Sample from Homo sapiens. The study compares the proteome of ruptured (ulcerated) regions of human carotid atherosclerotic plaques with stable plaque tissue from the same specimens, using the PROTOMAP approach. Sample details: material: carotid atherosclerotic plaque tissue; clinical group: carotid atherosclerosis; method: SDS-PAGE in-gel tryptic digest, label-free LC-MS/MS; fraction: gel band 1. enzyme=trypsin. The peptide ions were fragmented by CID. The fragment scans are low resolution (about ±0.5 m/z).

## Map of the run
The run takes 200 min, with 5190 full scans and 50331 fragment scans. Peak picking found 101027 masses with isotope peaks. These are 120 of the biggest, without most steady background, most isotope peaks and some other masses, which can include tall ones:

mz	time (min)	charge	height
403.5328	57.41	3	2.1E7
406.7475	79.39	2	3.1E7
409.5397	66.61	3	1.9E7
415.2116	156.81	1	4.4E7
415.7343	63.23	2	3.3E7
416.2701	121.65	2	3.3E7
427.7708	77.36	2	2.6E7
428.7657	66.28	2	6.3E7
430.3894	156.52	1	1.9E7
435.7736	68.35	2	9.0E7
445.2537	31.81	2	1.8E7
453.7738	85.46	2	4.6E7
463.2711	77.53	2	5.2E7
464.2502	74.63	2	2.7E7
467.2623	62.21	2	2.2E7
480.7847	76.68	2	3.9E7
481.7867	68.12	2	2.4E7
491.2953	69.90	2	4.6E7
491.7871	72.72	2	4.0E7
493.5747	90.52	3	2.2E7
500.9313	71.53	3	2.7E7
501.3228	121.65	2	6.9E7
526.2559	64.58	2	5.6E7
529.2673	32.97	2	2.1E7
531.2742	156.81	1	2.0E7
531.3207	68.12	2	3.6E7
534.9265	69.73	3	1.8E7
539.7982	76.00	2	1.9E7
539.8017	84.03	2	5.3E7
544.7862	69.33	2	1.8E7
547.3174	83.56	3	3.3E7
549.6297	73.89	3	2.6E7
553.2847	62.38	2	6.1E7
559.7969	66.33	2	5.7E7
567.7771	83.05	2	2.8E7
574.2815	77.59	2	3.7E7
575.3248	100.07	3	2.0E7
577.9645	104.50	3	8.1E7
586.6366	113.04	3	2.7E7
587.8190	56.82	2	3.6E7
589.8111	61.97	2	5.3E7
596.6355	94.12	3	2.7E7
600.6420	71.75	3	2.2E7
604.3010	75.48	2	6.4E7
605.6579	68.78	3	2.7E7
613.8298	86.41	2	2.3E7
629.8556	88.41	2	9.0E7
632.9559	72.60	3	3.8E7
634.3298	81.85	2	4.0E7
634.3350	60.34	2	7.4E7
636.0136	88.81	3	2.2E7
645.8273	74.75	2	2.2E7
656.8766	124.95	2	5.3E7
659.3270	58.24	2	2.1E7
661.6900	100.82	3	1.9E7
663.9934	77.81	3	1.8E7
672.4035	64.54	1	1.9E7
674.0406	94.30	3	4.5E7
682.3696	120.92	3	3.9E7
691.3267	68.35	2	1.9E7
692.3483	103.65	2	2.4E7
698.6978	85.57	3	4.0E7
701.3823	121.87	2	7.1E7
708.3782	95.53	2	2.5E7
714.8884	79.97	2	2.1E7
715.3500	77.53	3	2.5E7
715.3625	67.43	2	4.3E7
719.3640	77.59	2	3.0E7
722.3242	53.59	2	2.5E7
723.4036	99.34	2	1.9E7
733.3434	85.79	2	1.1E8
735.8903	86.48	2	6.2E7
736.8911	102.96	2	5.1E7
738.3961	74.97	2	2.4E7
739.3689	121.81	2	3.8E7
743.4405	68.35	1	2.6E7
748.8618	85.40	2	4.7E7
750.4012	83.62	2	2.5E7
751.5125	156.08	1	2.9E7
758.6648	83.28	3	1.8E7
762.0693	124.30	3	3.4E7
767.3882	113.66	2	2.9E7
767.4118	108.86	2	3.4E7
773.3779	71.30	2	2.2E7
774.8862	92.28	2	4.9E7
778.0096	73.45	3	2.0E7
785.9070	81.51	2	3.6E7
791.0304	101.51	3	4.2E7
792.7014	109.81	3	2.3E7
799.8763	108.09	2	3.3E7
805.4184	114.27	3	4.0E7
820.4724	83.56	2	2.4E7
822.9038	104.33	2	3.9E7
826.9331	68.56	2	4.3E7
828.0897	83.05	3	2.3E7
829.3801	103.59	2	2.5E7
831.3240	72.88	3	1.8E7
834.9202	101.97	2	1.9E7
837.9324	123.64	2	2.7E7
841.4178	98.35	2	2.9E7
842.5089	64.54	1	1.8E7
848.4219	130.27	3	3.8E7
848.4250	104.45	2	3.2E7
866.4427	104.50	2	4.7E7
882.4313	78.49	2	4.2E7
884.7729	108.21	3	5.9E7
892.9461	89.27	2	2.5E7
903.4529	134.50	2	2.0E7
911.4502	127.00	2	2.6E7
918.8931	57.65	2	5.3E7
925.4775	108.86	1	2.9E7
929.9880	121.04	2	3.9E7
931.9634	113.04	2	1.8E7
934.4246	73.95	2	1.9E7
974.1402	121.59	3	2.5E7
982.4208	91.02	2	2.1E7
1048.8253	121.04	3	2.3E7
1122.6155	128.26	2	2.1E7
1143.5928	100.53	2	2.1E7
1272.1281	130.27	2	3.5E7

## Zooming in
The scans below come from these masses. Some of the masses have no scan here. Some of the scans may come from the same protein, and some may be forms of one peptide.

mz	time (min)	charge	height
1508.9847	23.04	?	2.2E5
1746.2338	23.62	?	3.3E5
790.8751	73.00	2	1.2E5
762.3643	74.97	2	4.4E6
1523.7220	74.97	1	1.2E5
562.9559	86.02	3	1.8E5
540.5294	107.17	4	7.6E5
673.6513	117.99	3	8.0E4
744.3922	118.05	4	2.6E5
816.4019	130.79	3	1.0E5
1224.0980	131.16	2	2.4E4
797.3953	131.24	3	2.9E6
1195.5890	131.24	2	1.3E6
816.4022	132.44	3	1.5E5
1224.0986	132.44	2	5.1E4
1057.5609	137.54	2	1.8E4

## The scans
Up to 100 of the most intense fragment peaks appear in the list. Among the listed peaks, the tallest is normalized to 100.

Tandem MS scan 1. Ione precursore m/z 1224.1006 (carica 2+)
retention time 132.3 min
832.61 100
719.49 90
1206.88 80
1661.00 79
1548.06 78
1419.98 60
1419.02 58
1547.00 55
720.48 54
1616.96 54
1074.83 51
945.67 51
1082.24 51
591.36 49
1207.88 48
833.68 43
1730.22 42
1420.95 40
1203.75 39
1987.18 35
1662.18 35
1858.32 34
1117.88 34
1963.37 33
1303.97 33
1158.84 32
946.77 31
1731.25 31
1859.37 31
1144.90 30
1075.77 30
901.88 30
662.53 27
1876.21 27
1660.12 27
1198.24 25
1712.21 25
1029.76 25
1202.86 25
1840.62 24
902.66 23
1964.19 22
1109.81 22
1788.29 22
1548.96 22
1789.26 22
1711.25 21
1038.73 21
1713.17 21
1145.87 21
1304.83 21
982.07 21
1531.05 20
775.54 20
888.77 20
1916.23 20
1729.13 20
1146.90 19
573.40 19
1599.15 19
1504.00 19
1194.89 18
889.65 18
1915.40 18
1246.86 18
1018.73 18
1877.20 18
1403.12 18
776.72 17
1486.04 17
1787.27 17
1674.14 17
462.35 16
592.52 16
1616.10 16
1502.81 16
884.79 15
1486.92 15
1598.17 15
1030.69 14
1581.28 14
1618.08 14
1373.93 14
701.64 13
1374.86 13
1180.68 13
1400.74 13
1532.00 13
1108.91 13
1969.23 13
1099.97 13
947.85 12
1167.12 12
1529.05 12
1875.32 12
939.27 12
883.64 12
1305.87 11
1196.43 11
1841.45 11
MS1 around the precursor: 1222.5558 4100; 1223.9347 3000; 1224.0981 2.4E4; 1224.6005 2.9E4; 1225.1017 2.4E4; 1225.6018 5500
Ion assignments:
y3 +E[+57.0215]TR 462.35
y4 +E 591.36
y5 +Q 719.49
y6 +L 832.61
y7 +L 945.67
y8 +E 1074.83
y9 +Q 1202.86
y10 +T 1303.97
y11 +D 1419.02
y12 +Q 1547.00
y13 +L 1660.12
y14 +Q 1788.29
y15 +S 1875.32
b6 573.40
b9 +SQL 901.88
b10 +Q 1029.76
b11 +D 1144.90
b13 +TQ 1373.93
b14 +E 1502.81
b15 +L 1616.10
b16 +L 1729.13
b9-H2O 883.64
b9-NH3 884.79
b18-NH3 1969.23
y4 13C 592.52
y5 13C 720.48
y6 13C 833.68
y7 13C 946.77
b10 13C 1030.69
y8 13C 1075.77
b11 13C 1145.87
y10 13C 1304.83
b13 13C 1374.86
y11 13C 1419.98
y14 13C 1789.26
Candidate: DVASLSSQLQDTQELLQEE[+57.0215]TR (confidence 0.50); else DVASLSSQLQDTQELLQE[+57.0215]ETR (confidence 0.20)

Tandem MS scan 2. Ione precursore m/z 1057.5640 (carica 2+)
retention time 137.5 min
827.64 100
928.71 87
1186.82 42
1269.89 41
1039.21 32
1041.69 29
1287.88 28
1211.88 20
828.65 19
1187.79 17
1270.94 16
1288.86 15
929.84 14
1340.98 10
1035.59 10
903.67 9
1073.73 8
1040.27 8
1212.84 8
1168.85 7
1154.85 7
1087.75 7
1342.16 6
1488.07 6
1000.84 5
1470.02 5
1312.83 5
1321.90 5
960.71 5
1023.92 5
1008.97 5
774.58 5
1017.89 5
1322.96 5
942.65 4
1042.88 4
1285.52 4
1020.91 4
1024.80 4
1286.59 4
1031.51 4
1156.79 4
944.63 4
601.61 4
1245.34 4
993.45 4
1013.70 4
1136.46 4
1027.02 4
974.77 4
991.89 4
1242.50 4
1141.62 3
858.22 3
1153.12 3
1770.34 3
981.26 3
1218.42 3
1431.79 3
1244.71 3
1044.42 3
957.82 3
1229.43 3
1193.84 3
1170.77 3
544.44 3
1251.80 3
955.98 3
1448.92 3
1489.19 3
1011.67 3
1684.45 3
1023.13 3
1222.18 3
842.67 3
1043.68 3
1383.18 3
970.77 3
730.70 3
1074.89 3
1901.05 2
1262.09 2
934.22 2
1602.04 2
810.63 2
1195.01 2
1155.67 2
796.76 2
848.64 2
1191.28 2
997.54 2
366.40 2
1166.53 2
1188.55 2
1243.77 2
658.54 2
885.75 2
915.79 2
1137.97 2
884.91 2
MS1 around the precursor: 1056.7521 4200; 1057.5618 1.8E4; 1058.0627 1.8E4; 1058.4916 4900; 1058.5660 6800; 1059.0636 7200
Ion assignments: nothing assigned
Candidate: unassigned

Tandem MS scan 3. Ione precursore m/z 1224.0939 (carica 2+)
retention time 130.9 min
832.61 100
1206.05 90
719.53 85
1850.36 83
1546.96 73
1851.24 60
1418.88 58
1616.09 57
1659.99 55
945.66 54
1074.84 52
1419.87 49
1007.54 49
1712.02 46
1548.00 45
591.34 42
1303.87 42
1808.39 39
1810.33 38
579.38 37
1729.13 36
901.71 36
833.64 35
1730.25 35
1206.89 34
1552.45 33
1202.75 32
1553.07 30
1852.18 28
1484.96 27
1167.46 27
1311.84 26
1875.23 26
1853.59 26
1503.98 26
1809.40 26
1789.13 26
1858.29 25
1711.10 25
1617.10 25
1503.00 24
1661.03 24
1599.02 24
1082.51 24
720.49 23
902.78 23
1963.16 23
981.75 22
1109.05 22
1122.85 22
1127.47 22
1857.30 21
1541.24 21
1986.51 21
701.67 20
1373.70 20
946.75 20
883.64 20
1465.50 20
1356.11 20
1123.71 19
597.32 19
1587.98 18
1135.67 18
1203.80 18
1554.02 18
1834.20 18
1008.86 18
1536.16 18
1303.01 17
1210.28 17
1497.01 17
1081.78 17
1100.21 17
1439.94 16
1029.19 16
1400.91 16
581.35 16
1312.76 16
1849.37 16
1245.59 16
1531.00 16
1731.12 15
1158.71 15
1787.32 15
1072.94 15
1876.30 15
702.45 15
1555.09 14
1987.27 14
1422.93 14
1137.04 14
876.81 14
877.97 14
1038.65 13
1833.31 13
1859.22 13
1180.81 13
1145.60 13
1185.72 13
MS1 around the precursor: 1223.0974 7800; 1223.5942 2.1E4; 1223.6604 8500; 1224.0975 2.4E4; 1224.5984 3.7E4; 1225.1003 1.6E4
Ion assignments:
y4 591.34
y5 +Q 719.53
y6 +L 832.61
y7 +L 945.66
y8 +E 1074.84
y9 +Q 1202.75
y10 +T 1303.87
y11 +D 1418.88
y12 +Q 1546.96
y13 +L 1659.99
y15 +SQ 1875.23
y16 2+ +S 981.75
y18 2+ +SL 1081.78
b9 901.71
b14 1503.00
b15 +L 1616.09
b16 +L 1729.13
y9-NH3 1185.72
y11-H2O 1400.91
b9-H2O 883.64
b14-H2O 1484.96
b15-NH3 1599.02
b16-H2O 1711.10
b16-NH3 1712.02
a15 1587.98
y5 13C 720.49
y6 13C 833.64
b9 13C 902.78
y7 13C 946.75
y9 13C 1203.80
y11 13C 1419.87
b14 13C 1503.98
y12 13C 1548.00
b15 13C 1617.10
y13 13C 1661.03
b16 13C 1730.25
y15 13C 1876.30
Candidate: DVASLSSQLQDTQELLQEE[+57.0215]TR (confidence 0.35); else DVASLSSQLQDTQELLQE[+57.0215]ETR (confidence 0.35)

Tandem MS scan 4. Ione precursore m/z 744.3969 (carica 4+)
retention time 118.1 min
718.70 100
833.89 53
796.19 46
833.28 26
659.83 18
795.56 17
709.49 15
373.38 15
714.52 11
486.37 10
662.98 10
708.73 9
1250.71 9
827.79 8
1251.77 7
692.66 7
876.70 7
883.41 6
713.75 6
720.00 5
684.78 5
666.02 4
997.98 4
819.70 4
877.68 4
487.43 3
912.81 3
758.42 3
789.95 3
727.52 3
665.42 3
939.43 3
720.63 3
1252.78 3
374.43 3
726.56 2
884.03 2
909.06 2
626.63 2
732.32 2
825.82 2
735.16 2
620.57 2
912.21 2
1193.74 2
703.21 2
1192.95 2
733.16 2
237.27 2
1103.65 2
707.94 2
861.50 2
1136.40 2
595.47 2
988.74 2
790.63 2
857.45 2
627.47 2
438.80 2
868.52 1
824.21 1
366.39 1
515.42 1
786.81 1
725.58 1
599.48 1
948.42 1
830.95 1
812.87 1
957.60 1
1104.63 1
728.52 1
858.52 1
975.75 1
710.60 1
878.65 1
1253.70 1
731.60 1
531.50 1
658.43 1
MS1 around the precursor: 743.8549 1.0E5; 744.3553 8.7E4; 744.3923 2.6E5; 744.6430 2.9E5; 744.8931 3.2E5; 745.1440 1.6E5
Ion assignments: nothing assigned
Candidate: unassigned

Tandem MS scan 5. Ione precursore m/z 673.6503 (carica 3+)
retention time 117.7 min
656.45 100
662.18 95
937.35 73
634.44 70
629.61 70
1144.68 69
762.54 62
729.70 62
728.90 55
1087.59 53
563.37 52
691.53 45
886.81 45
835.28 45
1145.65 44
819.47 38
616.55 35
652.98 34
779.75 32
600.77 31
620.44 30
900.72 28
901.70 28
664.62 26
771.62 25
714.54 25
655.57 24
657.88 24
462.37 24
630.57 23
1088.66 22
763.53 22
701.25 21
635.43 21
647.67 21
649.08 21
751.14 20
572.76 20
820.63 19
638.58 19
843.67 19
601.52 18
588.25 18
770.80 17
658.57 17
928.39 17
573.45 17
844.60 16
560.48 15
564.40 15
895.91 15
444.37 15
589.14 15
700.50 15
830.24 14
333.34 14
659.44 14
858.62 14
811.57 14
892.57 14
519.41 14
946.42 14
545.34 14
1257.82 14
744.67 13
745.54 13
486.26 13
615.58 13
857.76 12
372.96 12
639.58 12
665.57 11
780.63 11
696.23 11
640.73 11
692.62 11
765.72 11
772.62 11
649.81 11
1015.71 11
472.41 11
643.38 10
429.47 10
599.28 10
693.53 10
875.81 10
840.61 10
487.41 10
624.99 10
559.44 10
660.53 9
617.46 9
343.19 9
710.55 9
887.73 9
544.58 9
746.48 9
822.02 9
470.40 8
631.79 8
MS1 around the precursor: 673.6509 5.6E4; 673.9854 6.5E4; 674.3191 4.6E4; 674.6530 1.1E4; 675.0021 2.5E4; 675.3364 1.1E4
Ion assignments:
y3 +DAK 333.34
y4 +E 462.37
y5 +T 563.37
y6 +A 634.44
y7 +Q 762.54
y10 2+ +DEL 560.48
b4 472.41
b6 +EL 714.54
b9 +E[+57.0215]DE 1144.68
b10 +L 1257.82
b10 2+ 629.61
b12 2+ +QA 728.90
b13 2+ +T 779.75
b16 2+ +EDA 937.35
b14-H2O 2+ 835.28
y4-H2O or a4 444.37
y5 13C 564.40
y6 13C 635.43
y7 13C 763.53
b9 13C 1145.65
Candidate: TQLEELE[+57.0215]DELQATEDAK (confidence 0.35); else TQLEELED[+57.0215]ELQATEDAK (confidence 0.15); else TQLEE[+57.0215]LEDELQATEDAK (confidence 0.10); else TQLEELEDE[+57.0215]LQATEDAK (confidence 0.10)

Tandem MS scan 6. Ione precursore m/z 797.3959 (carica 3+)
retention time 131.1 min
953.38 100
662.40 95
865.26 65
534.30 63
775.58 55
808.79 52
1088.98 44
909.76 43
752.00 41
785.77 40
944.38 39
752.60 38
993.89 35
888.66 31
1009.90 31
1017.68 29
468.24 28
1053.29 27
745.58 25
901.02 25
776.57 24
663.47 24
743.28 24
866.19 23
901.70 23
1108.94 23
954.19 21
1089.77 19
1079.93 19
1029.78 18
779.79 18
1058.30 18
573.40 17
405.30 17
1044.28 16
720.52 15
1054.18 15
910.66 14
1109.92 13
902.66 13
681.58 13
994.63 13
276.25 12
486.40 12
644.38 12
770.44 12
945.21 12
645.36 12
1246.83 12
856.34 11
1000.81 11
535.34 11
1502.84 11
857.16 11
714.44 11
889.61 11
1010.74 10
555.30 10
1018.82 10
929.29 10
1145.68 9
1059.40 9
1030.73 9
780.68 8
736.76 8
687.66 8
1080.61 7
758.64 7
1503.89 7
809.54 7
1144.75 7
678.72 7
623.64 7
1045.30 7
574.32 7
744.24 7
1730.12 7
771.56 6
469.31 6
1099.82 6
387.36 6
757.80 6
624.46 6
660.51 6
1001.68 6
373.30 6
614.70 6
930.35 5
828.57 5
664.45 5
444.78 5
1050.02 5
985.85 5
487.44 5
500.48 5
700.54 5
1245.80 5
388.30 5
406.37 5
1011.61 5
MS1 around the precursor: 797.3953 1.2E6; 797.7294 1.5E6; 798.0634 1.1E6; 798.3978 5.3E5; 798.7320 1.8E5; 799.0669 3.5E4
Ion assignments:
y2 +TR 276.25
y3 +E 405.30
y4 +E 534.30
y5 +Q 662.40
y6 +L 775.58
y7 +L 888.66
y8 +E 1017.68
y9 +Q 1145.68
y10 +T 1246.83
y11 2+ +D 681.58
y12 2+ +Q 745.58
y15 2+ +SQL 909.76
y16 2+ +S 953.38
y17 2+ +L 1009.90
y18 2+ +S 1053.29
y19 2+ +A 1088.98
b4 373.30
b5 +L 486.40
b7 +SS 660.51
b9 +QL 901.70
b10 +Q 1029.78
b11 +D 1144.75
b12 +T 1245.80
b12 2+ 623.64
b13 2+ +Q 687.66
b14 +E 1502.84
b14 2+ 752.00
b15 2+ +L 808.79
b16 2+ +L 865.26
b17 2+ +Q 929.29
b18 2+ +E 993.89
b19 2+ +E 1058.30
b20 2+ +T 1108.94
y3-H2O 387.36
y5-H2O 644.38
y6-NH3 758.64
y18-H2O 2+ 1044.28
y19-H2O 2+ 1079.93
b5-H2O 468.24
b6-H2O 555.30
b8-H2O 770.44
b14-H2O 2+ 743.28
b16-H2O 2+ 856.34
b20-H2O 2+ 1099.82
y17-H2O 2+ or y8-NH3 1000.81
y3 13C 406.37
b5-H2O 13C 469.31
b5 13C 487.44
y4 13C 535.34
y5 13C 663.47
y6 13C 776.57
y7 13C 889.61
b9 13C 902.66
y8 13C 1018.82
b10 13C 1030.73
b14 13C 1503.89
Candidate: DVASLSSQLQDTQELLQEETR (confidence 0.99)

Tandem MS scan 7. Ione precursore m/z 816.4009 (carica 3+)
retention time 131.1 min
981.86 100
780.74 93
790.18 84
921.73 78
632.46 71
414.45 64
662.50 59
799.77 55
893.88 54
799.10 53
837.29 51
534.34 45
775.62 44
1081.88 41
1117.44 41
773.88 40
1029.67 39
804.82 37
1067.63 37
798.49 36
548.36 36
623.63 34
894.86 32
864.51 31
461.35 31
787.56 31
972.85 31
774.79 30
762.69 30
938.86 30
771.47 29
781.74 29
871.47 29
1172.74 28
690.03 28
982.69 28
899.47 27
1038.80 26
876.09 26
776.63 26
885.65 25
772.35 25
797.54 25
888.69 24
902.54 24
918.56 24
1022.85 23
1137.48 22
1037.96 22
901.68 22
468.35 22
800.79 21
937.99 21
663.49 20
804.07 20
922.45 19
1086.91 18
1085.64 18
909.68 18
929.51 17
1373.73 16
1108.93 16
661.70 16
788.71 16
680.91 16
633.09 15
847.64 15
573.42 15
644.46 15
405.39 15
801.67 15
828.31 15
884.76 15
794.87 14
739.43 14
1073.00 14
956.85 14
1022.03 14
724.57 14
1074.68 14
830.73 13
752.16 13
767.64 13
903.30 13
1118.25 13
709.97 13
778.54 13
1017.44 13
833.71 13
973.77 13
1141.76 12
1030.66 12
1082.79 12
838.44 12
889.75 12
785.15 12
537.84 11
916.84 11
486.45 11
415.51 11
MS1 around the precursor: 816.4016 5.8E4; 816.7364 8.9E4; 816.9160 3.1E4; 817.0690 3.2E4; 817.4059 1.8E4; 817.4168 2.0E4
Relative to scan 6, this peptide measures about 57.01 Da heavier. The peaks in common include scan 6's b9, b10, b12 2+, y3, y4, y5, y6 and y7. Shifted by that mass, divided by the ion's charge: that scan's b14 2+ to 780.74, b15 2+ to 837.29, b16 2+ to 893.88, b19 2+ to 1086.91, b20 2+ to 1137.48.
Ion assignments:
y3 +ETR 405.39
y4 +E 534.34
y5 +Q 662.50
y6 +L 775.62
y7 +L 888.69
y8 +E[+57.0215] 1074.68
y11 2+ +DTQ 709.97
y12 2+ +Q 773.88
y13 2+ +L 830.73
y16 2+ +SSQ 981.86
y18 2+ +SL 1081.88
y19 2+ +A 1117.44
b5 486.45
b6 +S 573.42
b9 +SQL 901.68
b10 +Q 1029.67
b12 2+ +DT 623.63
b13 +Q 1373.73
b14 2+ +E[+57.0215] 780.74
b15 2+ +L 837.29
b16 2+ +L 893.88
b19 2+ +QEE 1086.91
b20 2+ +T 1137.48
b5-H2O 468.35
b8-NH3 or b14-H2O 2+ 771.47
y5 13C 663.49
y6 13C 776.63
y7 13C 889.75
b10 13C 1030.66
Candidate: DVASLSSQLQDTQE[+57.0215]LLQEETR (confidence 0.55); else DVASLSSQLQD[+57.0215]TQELLQEETR (confidence 0.20)

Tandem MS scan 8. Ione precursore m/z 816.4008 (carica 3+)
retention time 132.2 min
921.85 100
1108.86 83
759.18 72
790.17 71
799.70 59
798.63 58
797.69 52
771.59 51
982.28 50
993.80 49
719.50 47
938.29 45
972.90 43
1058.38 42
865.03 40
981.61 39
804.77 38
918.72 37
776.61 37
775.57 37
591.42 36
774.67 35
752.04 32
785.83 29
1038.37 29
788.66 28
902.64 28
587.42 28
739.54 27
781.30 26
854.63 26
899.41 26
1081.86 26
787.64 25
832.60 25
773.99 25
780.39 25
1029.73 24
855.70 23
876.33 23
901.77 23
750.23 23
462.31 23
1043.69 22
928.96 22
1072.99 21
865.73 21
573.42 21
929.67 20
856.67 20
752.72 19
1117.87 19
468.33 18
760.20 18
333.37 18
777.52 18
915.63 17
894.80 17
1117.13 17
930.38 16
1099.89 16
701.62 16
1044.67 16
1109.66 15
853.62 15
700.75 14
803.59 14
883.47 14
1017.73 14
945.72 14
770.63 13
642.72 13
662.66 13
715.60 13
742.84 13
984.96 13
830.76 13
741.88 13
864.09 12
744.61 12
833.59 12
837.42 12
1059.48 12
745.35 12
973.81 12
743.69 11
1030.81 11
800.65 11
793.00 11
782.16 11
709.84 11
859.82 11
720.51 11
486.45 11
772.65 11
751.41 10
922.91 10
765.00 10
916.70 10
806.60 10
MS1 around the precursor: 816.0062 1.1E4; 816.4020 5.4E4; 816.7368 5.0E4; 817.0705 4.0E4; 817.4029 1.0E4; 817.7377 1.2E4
Against scan 6, this peptide measures about 57.01 Da heavier. Recurring here: that scan's b14 2+, b16 2+ and b18 2+. Moved by the same mass, divided by the ion's charge: that scan's y3 to 462.31, y4 to 591.42, y5 to 719.50, y6 to 832.60, y11 2+ to 709.84.
Ion assignments:
y3 +E[+57.0215]TR 462.31
y4 +E 591.42
y5 +Q 719.50
y6 +L 832.60
y11 2+ 709.84
y12 2+ +Q 773.99
y13 2+ +L 830.76
y15 2+ +SQ 938.29
y16 2+ +S 981.61
y18 2+ +SL 1081.86
y19 2+ +A 1117.13
b14 2+ 752.04
b16 2+ +LL 865.03
b18 2+ +QE 993.80
b9-H2O 883.47
b17 2+ or y15-H2O 2+ 928.96
y5 13C 720.51
y6 13C 833.59
Candidate: DVASLSSQLQDTQELLQEE[+57.0215]TR (confidence 0.55); else DVASLSSQLQDTQELLQE[+57.0215]ETR (confidence 0.05)

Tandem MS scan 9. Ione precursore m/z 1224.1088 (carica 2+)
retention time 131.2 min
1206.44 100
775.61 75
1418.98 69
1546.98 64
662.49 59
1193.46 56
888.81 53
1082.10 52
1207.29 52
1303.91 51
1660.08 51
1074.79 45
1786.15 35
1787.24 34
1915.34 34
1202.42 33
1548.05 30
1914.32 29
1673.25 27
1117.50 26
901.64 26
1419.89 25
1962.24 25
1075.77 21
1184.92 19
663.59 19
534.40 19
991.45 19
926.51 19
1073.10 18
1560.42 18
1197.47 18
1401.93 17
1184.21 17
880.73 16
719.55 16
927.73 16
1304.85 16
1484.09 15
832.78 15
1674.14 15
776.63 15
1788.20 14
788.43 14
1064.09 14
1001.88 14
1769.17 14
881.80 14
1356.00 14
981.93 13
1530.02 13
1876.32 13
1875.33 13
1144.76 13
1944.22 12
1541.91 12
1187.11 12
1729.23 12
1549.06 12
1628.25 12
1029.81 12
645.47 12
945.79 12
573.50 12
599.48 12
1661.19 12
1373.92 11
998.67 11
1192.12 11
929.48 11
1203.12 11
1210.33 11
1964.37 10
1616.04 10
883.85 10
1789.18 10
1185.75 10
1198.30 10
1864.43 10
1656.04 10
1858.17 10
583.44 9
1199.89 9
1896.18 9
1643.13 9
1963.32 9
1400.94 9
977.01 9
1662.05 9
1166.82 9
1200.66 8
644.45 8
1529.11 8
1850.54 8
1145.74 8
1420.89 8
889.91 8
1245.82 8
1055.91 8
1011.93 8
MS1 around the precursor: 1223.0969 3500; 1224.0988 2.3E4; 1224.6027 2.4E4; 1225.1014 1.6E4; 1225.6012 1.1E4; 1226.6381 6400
Ion assignments:
y4 534.40
y5 +Q 662.49
y6 +L 775.61
y7 +L 888.81
y8 +E[+57.0215] 1074.79
y10 +TQ 1303.91
y11 +D 1418.98
y12 +Q 1546.98
y13 +L 1660.08
y15 +SQ 1875.33
y16 +S 1962.24
y16 2+ 981.93
y19 2+ +ASL 1117.50
y20 2+ +V 1166.82
b6 573.50
b8 +SQ 788.43
b9 +L 901.64
b10 +Q 1029.81
b11 +D 1144.76
b12 +T 1245.82
b13 +Q 1373.92
b16 +E[+57.0215]LL 1786.15
b17 +Q 1914.32
y5-NH3 645.47
y9-H2O 1184.92
y11-H2O 1400.94
y11-NH3 1401.93
y15-NH3 1858.17
y16-H2O 1944.22
b10-H2O 1011.93
b13-H2O 1356.00
b14-H2O 1541.91
b15-NH3 1656.04
b16-NH3 1769.17
b17-H2O 1896.18
y5 13C 663.59
y6 13C 776.63
y7 13C 889.91
y8 13C 1075.77
b11 13C 1145.74
y9-H2O 13C 1185.75
y10 13C 1304.85
y11 13C 1419.89
y12 13C 1548.05
y13 13C 1661.19
b16 13C 1787.24
y15 13C 1876.32
b17 13C 1915.34
y16 13C 1963.32
Candidate: DVASLSSQLQDTQE[+57.0215]LLQEETR (confidence 0.40)

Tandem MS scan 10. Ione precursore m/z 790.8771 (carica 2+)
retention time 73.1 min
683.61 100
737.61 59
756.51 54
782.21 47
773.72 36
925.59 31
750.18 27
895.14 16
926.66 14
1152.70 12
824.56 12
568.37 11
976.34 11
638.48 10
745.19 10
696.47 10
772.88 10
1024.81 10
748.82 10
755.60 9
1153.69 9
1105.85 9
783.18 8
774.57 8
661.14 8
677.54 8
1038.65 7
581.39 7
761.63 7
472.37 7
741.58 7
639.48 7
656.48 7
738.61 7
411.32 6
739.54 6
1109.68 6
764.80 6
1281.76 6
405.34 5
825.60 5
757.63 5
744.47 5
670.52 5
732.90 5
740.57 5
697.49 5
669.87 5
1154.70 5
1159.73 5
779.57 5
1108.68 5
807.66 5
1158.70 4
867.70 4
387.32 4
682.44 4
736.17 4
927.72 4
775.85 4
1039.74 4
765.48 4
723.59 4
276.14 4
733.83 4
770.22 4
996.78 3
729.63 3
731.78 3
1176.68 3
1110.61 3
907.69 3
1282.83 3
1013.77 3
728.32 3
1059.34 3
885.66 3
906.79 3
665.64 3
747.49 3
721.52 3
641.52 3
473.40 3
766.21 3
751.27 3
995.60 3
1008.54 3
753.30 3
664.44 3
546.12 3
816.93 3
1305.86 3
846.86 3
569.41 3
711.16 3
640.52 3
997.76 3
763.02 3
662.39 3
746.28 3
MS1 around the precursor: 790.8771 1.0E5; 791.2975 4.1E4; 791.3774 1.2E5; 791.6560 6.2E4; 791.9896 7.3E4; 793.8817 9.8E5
Ion assignments:
y3 +EEK 405.34
y4 +Y 568.37
y5 +Q 696.47
y6 +Q 824.56
y7 +T 925.59
y8 +L 1038.65
y9 +N 1152.70
y10 +E 1281.76
b5 656.48
b7 +TQ 885.66
b8 +Q 1013.77
b9 +Y 1176.68
b10 +E 1305.86
y3-H2O 387.32
b3-H2O 411.32
b5-H2O 638.48
b8-H2O 995.60
b9-H2O 1158.70
b9-NH3 1159.73
precursor-H2O 2+ 782.21
y4 13C 569.41
y5 13C 697.49
y6 13C 825.60
y7 13C 926.66
y8 13C 1039.74
y9 13C 1153.69
y10 13C 1282.83
Candidate: E[+57.0215]IENLTQQYEEK (confidence 0.35); else [+57.0215]-EIENLTQQYEEK (confidence 0.25); else EIE[+57.0215]NLTQQYEEK (confidence 0.15)

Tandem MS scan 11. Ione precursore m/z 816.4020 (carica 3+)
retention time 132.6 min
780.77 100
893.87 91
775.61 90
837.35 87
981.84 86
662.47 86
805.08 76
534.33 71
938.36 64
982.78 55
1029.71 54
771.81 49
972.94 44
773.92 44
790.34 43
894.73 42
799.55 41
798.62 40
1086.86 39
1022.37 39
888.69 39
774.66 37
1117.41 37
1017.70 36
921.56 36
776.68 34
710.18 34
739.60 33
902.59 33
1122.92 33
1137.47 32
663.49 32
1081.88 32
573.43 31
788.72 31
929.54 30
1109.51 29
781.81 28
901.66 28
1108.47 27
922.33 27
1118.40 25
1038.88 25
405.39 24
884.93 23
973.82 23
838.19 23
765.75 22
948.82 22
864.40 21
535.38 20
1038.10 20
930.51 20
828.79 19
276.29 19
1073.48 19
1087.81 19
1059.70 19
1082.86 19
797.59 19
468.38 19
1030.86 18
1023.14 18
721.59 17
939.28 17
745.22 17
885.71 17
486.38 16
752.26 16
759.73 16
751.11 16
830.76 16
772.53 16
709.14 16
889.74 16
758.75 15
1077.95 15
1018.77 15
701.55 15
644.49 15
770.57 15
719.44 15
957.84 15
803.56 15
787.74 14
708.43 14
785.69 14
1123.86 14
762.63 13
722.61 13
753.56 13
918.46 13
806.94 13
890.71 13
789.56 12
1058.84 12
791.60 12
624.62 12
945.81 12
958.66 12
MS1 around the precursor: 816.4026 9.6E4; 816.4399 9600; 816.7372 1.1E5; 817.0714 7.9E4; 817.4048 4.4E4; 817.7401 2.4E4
Compared with scan 6, this peptide measures about 57.02 Da heavier. Shared peaks include that scan's b10, y2, y3, y4, y5, y6, y7 and y8. Shifted by that mass, divided by the ion's charge: scan 6's b14 2+ to 780.77, b15 2+ to 837.35, b16 2+ to 893.87, b17 2+ to 957.84, b18 2+ to 1022.37.
Ion assignments:
y2 +TR 276.29
y3 +E 405.39
y4 +E 534.33
y5 +Q 662.47
y6 +L 775.61
y7 +L 888.69
y8 +E 1017.70
y11 2+ +D[+57.0215]TQ 710.18
y12 2+ +Q 773.92
y13 2+ +L 830.76
y15 2+ +SQ 938.36
y16 2+ +S 981.84
y17 2+ +L 1038.10
y18 2+ +S 1081.88
y19 2+ +A 1117.41
b5 486.38
b6 +S 573.43
b9 +SQL 901.66
b10 +Q 1029.71
b14 2+ 780.77
b15 2+ +L 837.35
b16 2+ +L 893.87
b17 2+ +Q 957.84
b18 2+ +E 1022.37
b19 2+ +E 1086.86
b20 2+ +T 1137.47
y5-H2O 644.49
b5-H2O 468.38
b8-H2O 770.57
y4 13C 535.38
y5 13C 663.49
y6 13C 776.68
y7 13C 889.74
y8 13C 1018.77
b10 13C 1030.86
Candidate: DVASLSSQLQD[+57.0215]TQELLQEETR (confidence 0.65)

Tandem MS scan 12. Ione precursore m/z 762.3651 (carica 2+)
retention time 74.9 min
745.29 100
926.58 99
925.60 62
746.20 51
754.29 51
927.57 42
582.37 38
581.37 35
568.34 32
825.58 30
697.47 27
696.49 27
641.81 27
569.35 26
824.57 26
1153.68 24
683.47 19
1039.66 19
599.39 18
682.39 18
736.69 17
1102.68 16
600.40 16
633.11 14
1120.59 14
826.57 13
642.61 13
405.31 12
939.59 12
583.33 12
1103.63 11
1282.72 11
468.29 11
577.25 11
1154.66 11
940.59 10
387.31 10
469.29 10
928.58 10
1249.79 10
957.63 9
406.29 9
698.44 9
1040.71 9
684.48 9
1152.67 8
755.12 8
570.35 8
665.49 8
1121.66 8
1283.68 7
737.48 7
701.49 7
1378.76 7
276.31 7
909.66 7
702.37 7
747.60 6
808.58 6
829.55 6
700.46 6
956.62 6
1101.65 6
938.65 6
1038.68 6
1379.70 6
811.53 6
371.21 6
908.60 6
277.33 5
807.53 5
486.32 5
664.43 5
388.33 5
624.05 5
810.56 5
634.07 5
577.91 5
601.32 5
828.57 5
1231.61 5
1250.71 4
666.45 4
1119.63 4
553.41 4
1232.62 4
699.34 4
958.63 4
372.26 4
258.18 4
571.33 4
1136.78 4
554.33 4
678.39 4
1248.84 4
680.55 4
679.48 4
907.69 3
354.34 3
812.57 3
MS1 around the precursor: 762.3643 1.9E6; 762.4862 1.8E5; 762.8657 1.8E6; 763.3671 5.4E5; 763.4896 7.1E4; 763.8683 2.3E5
Ion assignments:
y2 +EK 276.31
y3 +E 405.31
y4 +Y 568.34
y5 +Q 696.49
y6 +Q 824.57
y7 +T 925.60
y8 +L 1038.68
y9 +N 1152.67
b4 486.32
b5 +L 599.39
b6 +T 700.46
b7 +Q 828.57
b8 +Q 956.62
b9 +Y 1119.63
b10 +E 1248.84
y3-H2O 387.31
y5-H2O 678.39
y6-NH3 807.53
y7-NH3 908.60
b3-H2O 354.34
b4-H2O 468.29
b5-H2O 581.37
b5-NH3 582.37
b6-H2O 682.39
b6-NH3 683.47
b7-H2O 810.56
b7-NH3 811.53
b8-H2O 938.65
b8-NH3 939.59
b9-H2O 1101.65
b9-NH3 1102.68
b10-NH3 1231.61
b5-NH3 13C 583.33
b6-NH3 13C 684.48
b7-NH3 13C 812.57
b9-NH3 13C 1103.63
b10-NH3 13C 1232.62
Candidate: EIENLTQQYEEK (confidence 0.99)

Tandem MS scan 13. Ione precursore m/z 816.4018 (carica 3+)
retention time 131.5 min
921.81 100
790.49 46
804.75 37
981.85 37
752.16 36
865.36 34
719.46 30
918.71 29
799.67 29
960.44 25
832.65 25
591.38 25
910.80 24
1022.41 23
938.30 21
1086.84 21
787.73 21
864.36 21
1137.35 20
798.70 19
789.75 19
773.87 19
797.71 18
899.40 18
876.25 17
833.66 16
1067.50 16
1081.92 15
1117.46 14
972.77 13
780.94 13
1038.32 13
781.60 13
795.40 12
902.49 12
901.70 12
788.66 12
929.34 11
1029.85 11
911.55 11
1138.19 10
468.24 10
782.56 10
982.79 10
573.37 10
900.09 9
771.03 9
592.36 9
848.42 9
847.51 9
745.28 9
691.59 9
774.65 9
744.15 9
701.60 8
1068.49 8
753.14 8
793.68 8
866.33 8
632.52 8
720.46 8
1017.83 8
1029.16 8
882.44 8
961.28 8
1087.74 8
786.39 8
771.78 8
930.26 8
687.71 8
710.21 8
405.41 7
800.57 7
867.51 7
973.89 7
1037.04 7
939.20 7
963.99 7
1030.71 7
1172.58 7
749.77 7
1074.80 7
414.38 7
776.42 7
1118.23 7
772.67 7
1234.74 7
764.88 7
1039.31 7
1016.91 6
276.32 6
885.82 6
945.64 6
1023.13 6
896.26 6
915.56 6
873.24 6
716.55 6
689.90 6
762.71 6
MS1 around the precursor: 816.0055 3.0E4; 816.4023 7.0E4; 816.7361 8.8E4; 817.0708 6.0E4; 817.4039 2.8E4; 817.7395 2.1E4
Compared with scan 6, the neutral mass is about 57.02 Da heavier. Recurring here: scan 6's b9, b14 2+, b16 2+, y2 and y3. Moved by the same mass, divided by the ion's charge: scan 6's b18 2+ to 1022.41, b19 2+ to 1086.84, b20 2+ to 1137.35, y4 to 591.38, y5 to 719.46.
Ion assignments:
y2 +TR 276.32
y3 +E 405.41
y4 +E[+57.0215] 591.38
y5 +Q 719.46
y6 +L 832.65
y7 +L 945.64
y8 +E 1074.80
y11 2+ +DTQ 710.21
y12 2+ +Q 773.87
y15 2+ +SQL 938.30
y16 2+ +S 981.85
y17 2+ +L 1038.32
y18 2+ +S 1081.92
y19 2+ +A 1117.46
b9 901.70
b14 2+ 752.16
b16 2+ +LL 865.36
b18 2+ +QE[+57.0215] 1022.41
b19 2+ +E 1086.84
b20 2+ +T 1137.35
b15-H2O 2+ 799.67
b6 or y4-H2O 573.37
b17 2+ or y15-H2O 2+ 929.34
y4 13C 592.36
y5 13C 720.46
y6 13C 833.66
Candidate: DVASLSSQLQDTQELLQE[+57.0215]ETR (confidence 0.70); else DVASLSSQLQDTQELLQEE[+57.0215]TR (confidence 0.20)

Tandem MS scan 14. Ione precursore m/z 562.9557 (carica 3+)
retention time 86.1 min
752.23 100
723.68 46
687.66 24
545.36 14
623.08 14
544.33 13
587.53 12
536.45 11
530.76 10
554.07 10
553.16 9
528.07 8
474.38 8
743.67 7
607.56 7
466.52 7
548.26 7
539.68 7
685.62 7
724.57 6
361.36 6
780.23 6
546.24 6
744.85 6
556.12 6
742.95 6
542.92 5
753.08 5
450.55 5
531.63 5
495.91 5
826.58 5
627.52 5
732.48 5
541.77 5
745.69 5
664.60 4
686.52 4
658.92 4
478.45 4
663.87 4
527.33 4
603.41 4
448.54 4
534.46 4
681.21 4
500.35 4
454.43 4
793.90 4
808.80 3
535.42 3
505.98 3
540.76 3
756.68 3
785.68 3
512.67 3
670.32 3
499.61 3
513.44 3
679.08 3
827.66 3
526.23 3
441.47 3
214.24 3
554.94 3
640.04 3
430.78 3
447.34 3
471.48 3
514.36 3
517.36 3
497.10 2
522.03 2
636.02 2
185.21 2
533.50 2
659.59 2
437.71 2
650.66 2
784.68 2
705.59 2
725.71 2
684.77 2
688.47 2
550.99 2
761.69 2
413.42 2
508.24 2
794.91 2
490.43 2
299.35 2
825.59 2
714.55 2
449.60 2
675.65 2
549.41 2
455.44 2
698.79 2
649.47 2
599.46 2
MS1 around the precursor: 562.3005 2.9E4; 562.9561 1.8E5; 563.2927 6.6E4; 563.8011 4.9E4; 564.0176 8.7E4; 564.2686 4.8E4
Ion assignments:
y8 2+ 530.76
y9 2+ +L 587.53
y10 2+ +A 623.08
y11 2+ +E 687.66
y12 2+ +E 752.23
b2 +AL 185.21
Candidate: ALEEALEAKEELE[+57.0215]R (confidence 0.70)

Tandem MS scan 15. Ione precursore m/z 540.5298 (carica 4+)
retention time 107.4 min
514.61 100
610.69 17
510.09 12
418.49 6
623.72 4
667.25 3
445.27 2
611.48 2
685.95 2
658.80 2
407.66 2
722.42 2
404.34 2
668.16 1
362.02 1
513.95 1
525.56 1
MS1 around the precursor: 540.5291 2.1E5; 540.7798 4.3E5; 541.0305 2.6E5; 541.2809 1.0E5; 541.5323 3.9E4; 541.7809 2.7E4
Ion assignments: nothing assigned
Candidate: ADGEYWLGLQNMH[+57.0215]LLTLK (confidence 0.20); else ADGEYWLGLQNM[+57.0215]HLLTLK (confidence 0.10)

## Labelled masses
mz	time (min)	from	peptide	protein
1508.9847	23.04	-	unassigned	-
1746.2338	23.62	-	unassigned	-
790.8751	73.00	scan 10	E[+57.0215]IENLTQQYEEK (only a guess)	MYH11, if the peptide is right
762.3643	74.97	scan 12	EIENLTQQYEEK	MYH11
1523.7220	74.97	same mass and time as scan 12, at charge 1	EIENLTQQYEEK	MYH11
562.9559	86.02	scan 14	ALEEALEAKEELE[+57.0215]R (uncertain)	MYH11, if the peptide is right
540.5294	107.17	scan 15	ADGEYWLGLQNMH[+57.0215]LLTLK (only a guess)	MFAP4, if the peptide is right
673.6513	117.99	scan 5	TQLEELE[+57.0215]DELQATEDAK (only a guess)	MYH11 (or a close relative), if the peptide is right
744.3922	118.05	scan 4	unassigned	-
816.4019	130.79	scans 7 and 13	DVASLSSQLQDTQELLQE[+57.0215]ETR (site uncertain)	MYH11
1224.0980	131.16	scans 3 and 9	DVASLSSQLQDTQE[+57.0215]LLQEETR (only a guess)	MYH11, if the peptide is right
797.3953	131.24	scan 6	DVASLSSQLQDTQELLQEETR	MYH11
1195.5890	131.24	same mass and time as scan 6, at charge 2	DVASLSSQLQDTQELLQEETR	MYH11
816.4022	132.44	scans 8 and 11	DVASLSSQLQD[+57.0215]TQELLQEETR (uncertain)	MYH11, if the peptide is right
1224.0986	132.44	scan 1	DVASLSSQLQDTQELLQEE[+57.0215]TR (uncertain)	MYH11, if the peptide is right
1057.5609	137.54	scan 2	unassigned	-

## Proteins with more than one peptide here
- Scans 6, 12 and 13: 2 peptides of Myosin-11 (MYH11, P35749). These scans cover residues 1309-1329 and 1400-1411 of its 1972 residues. Scans 1, 3, 5, 7, 8, 9, 10, 11 and 14 may belong here too.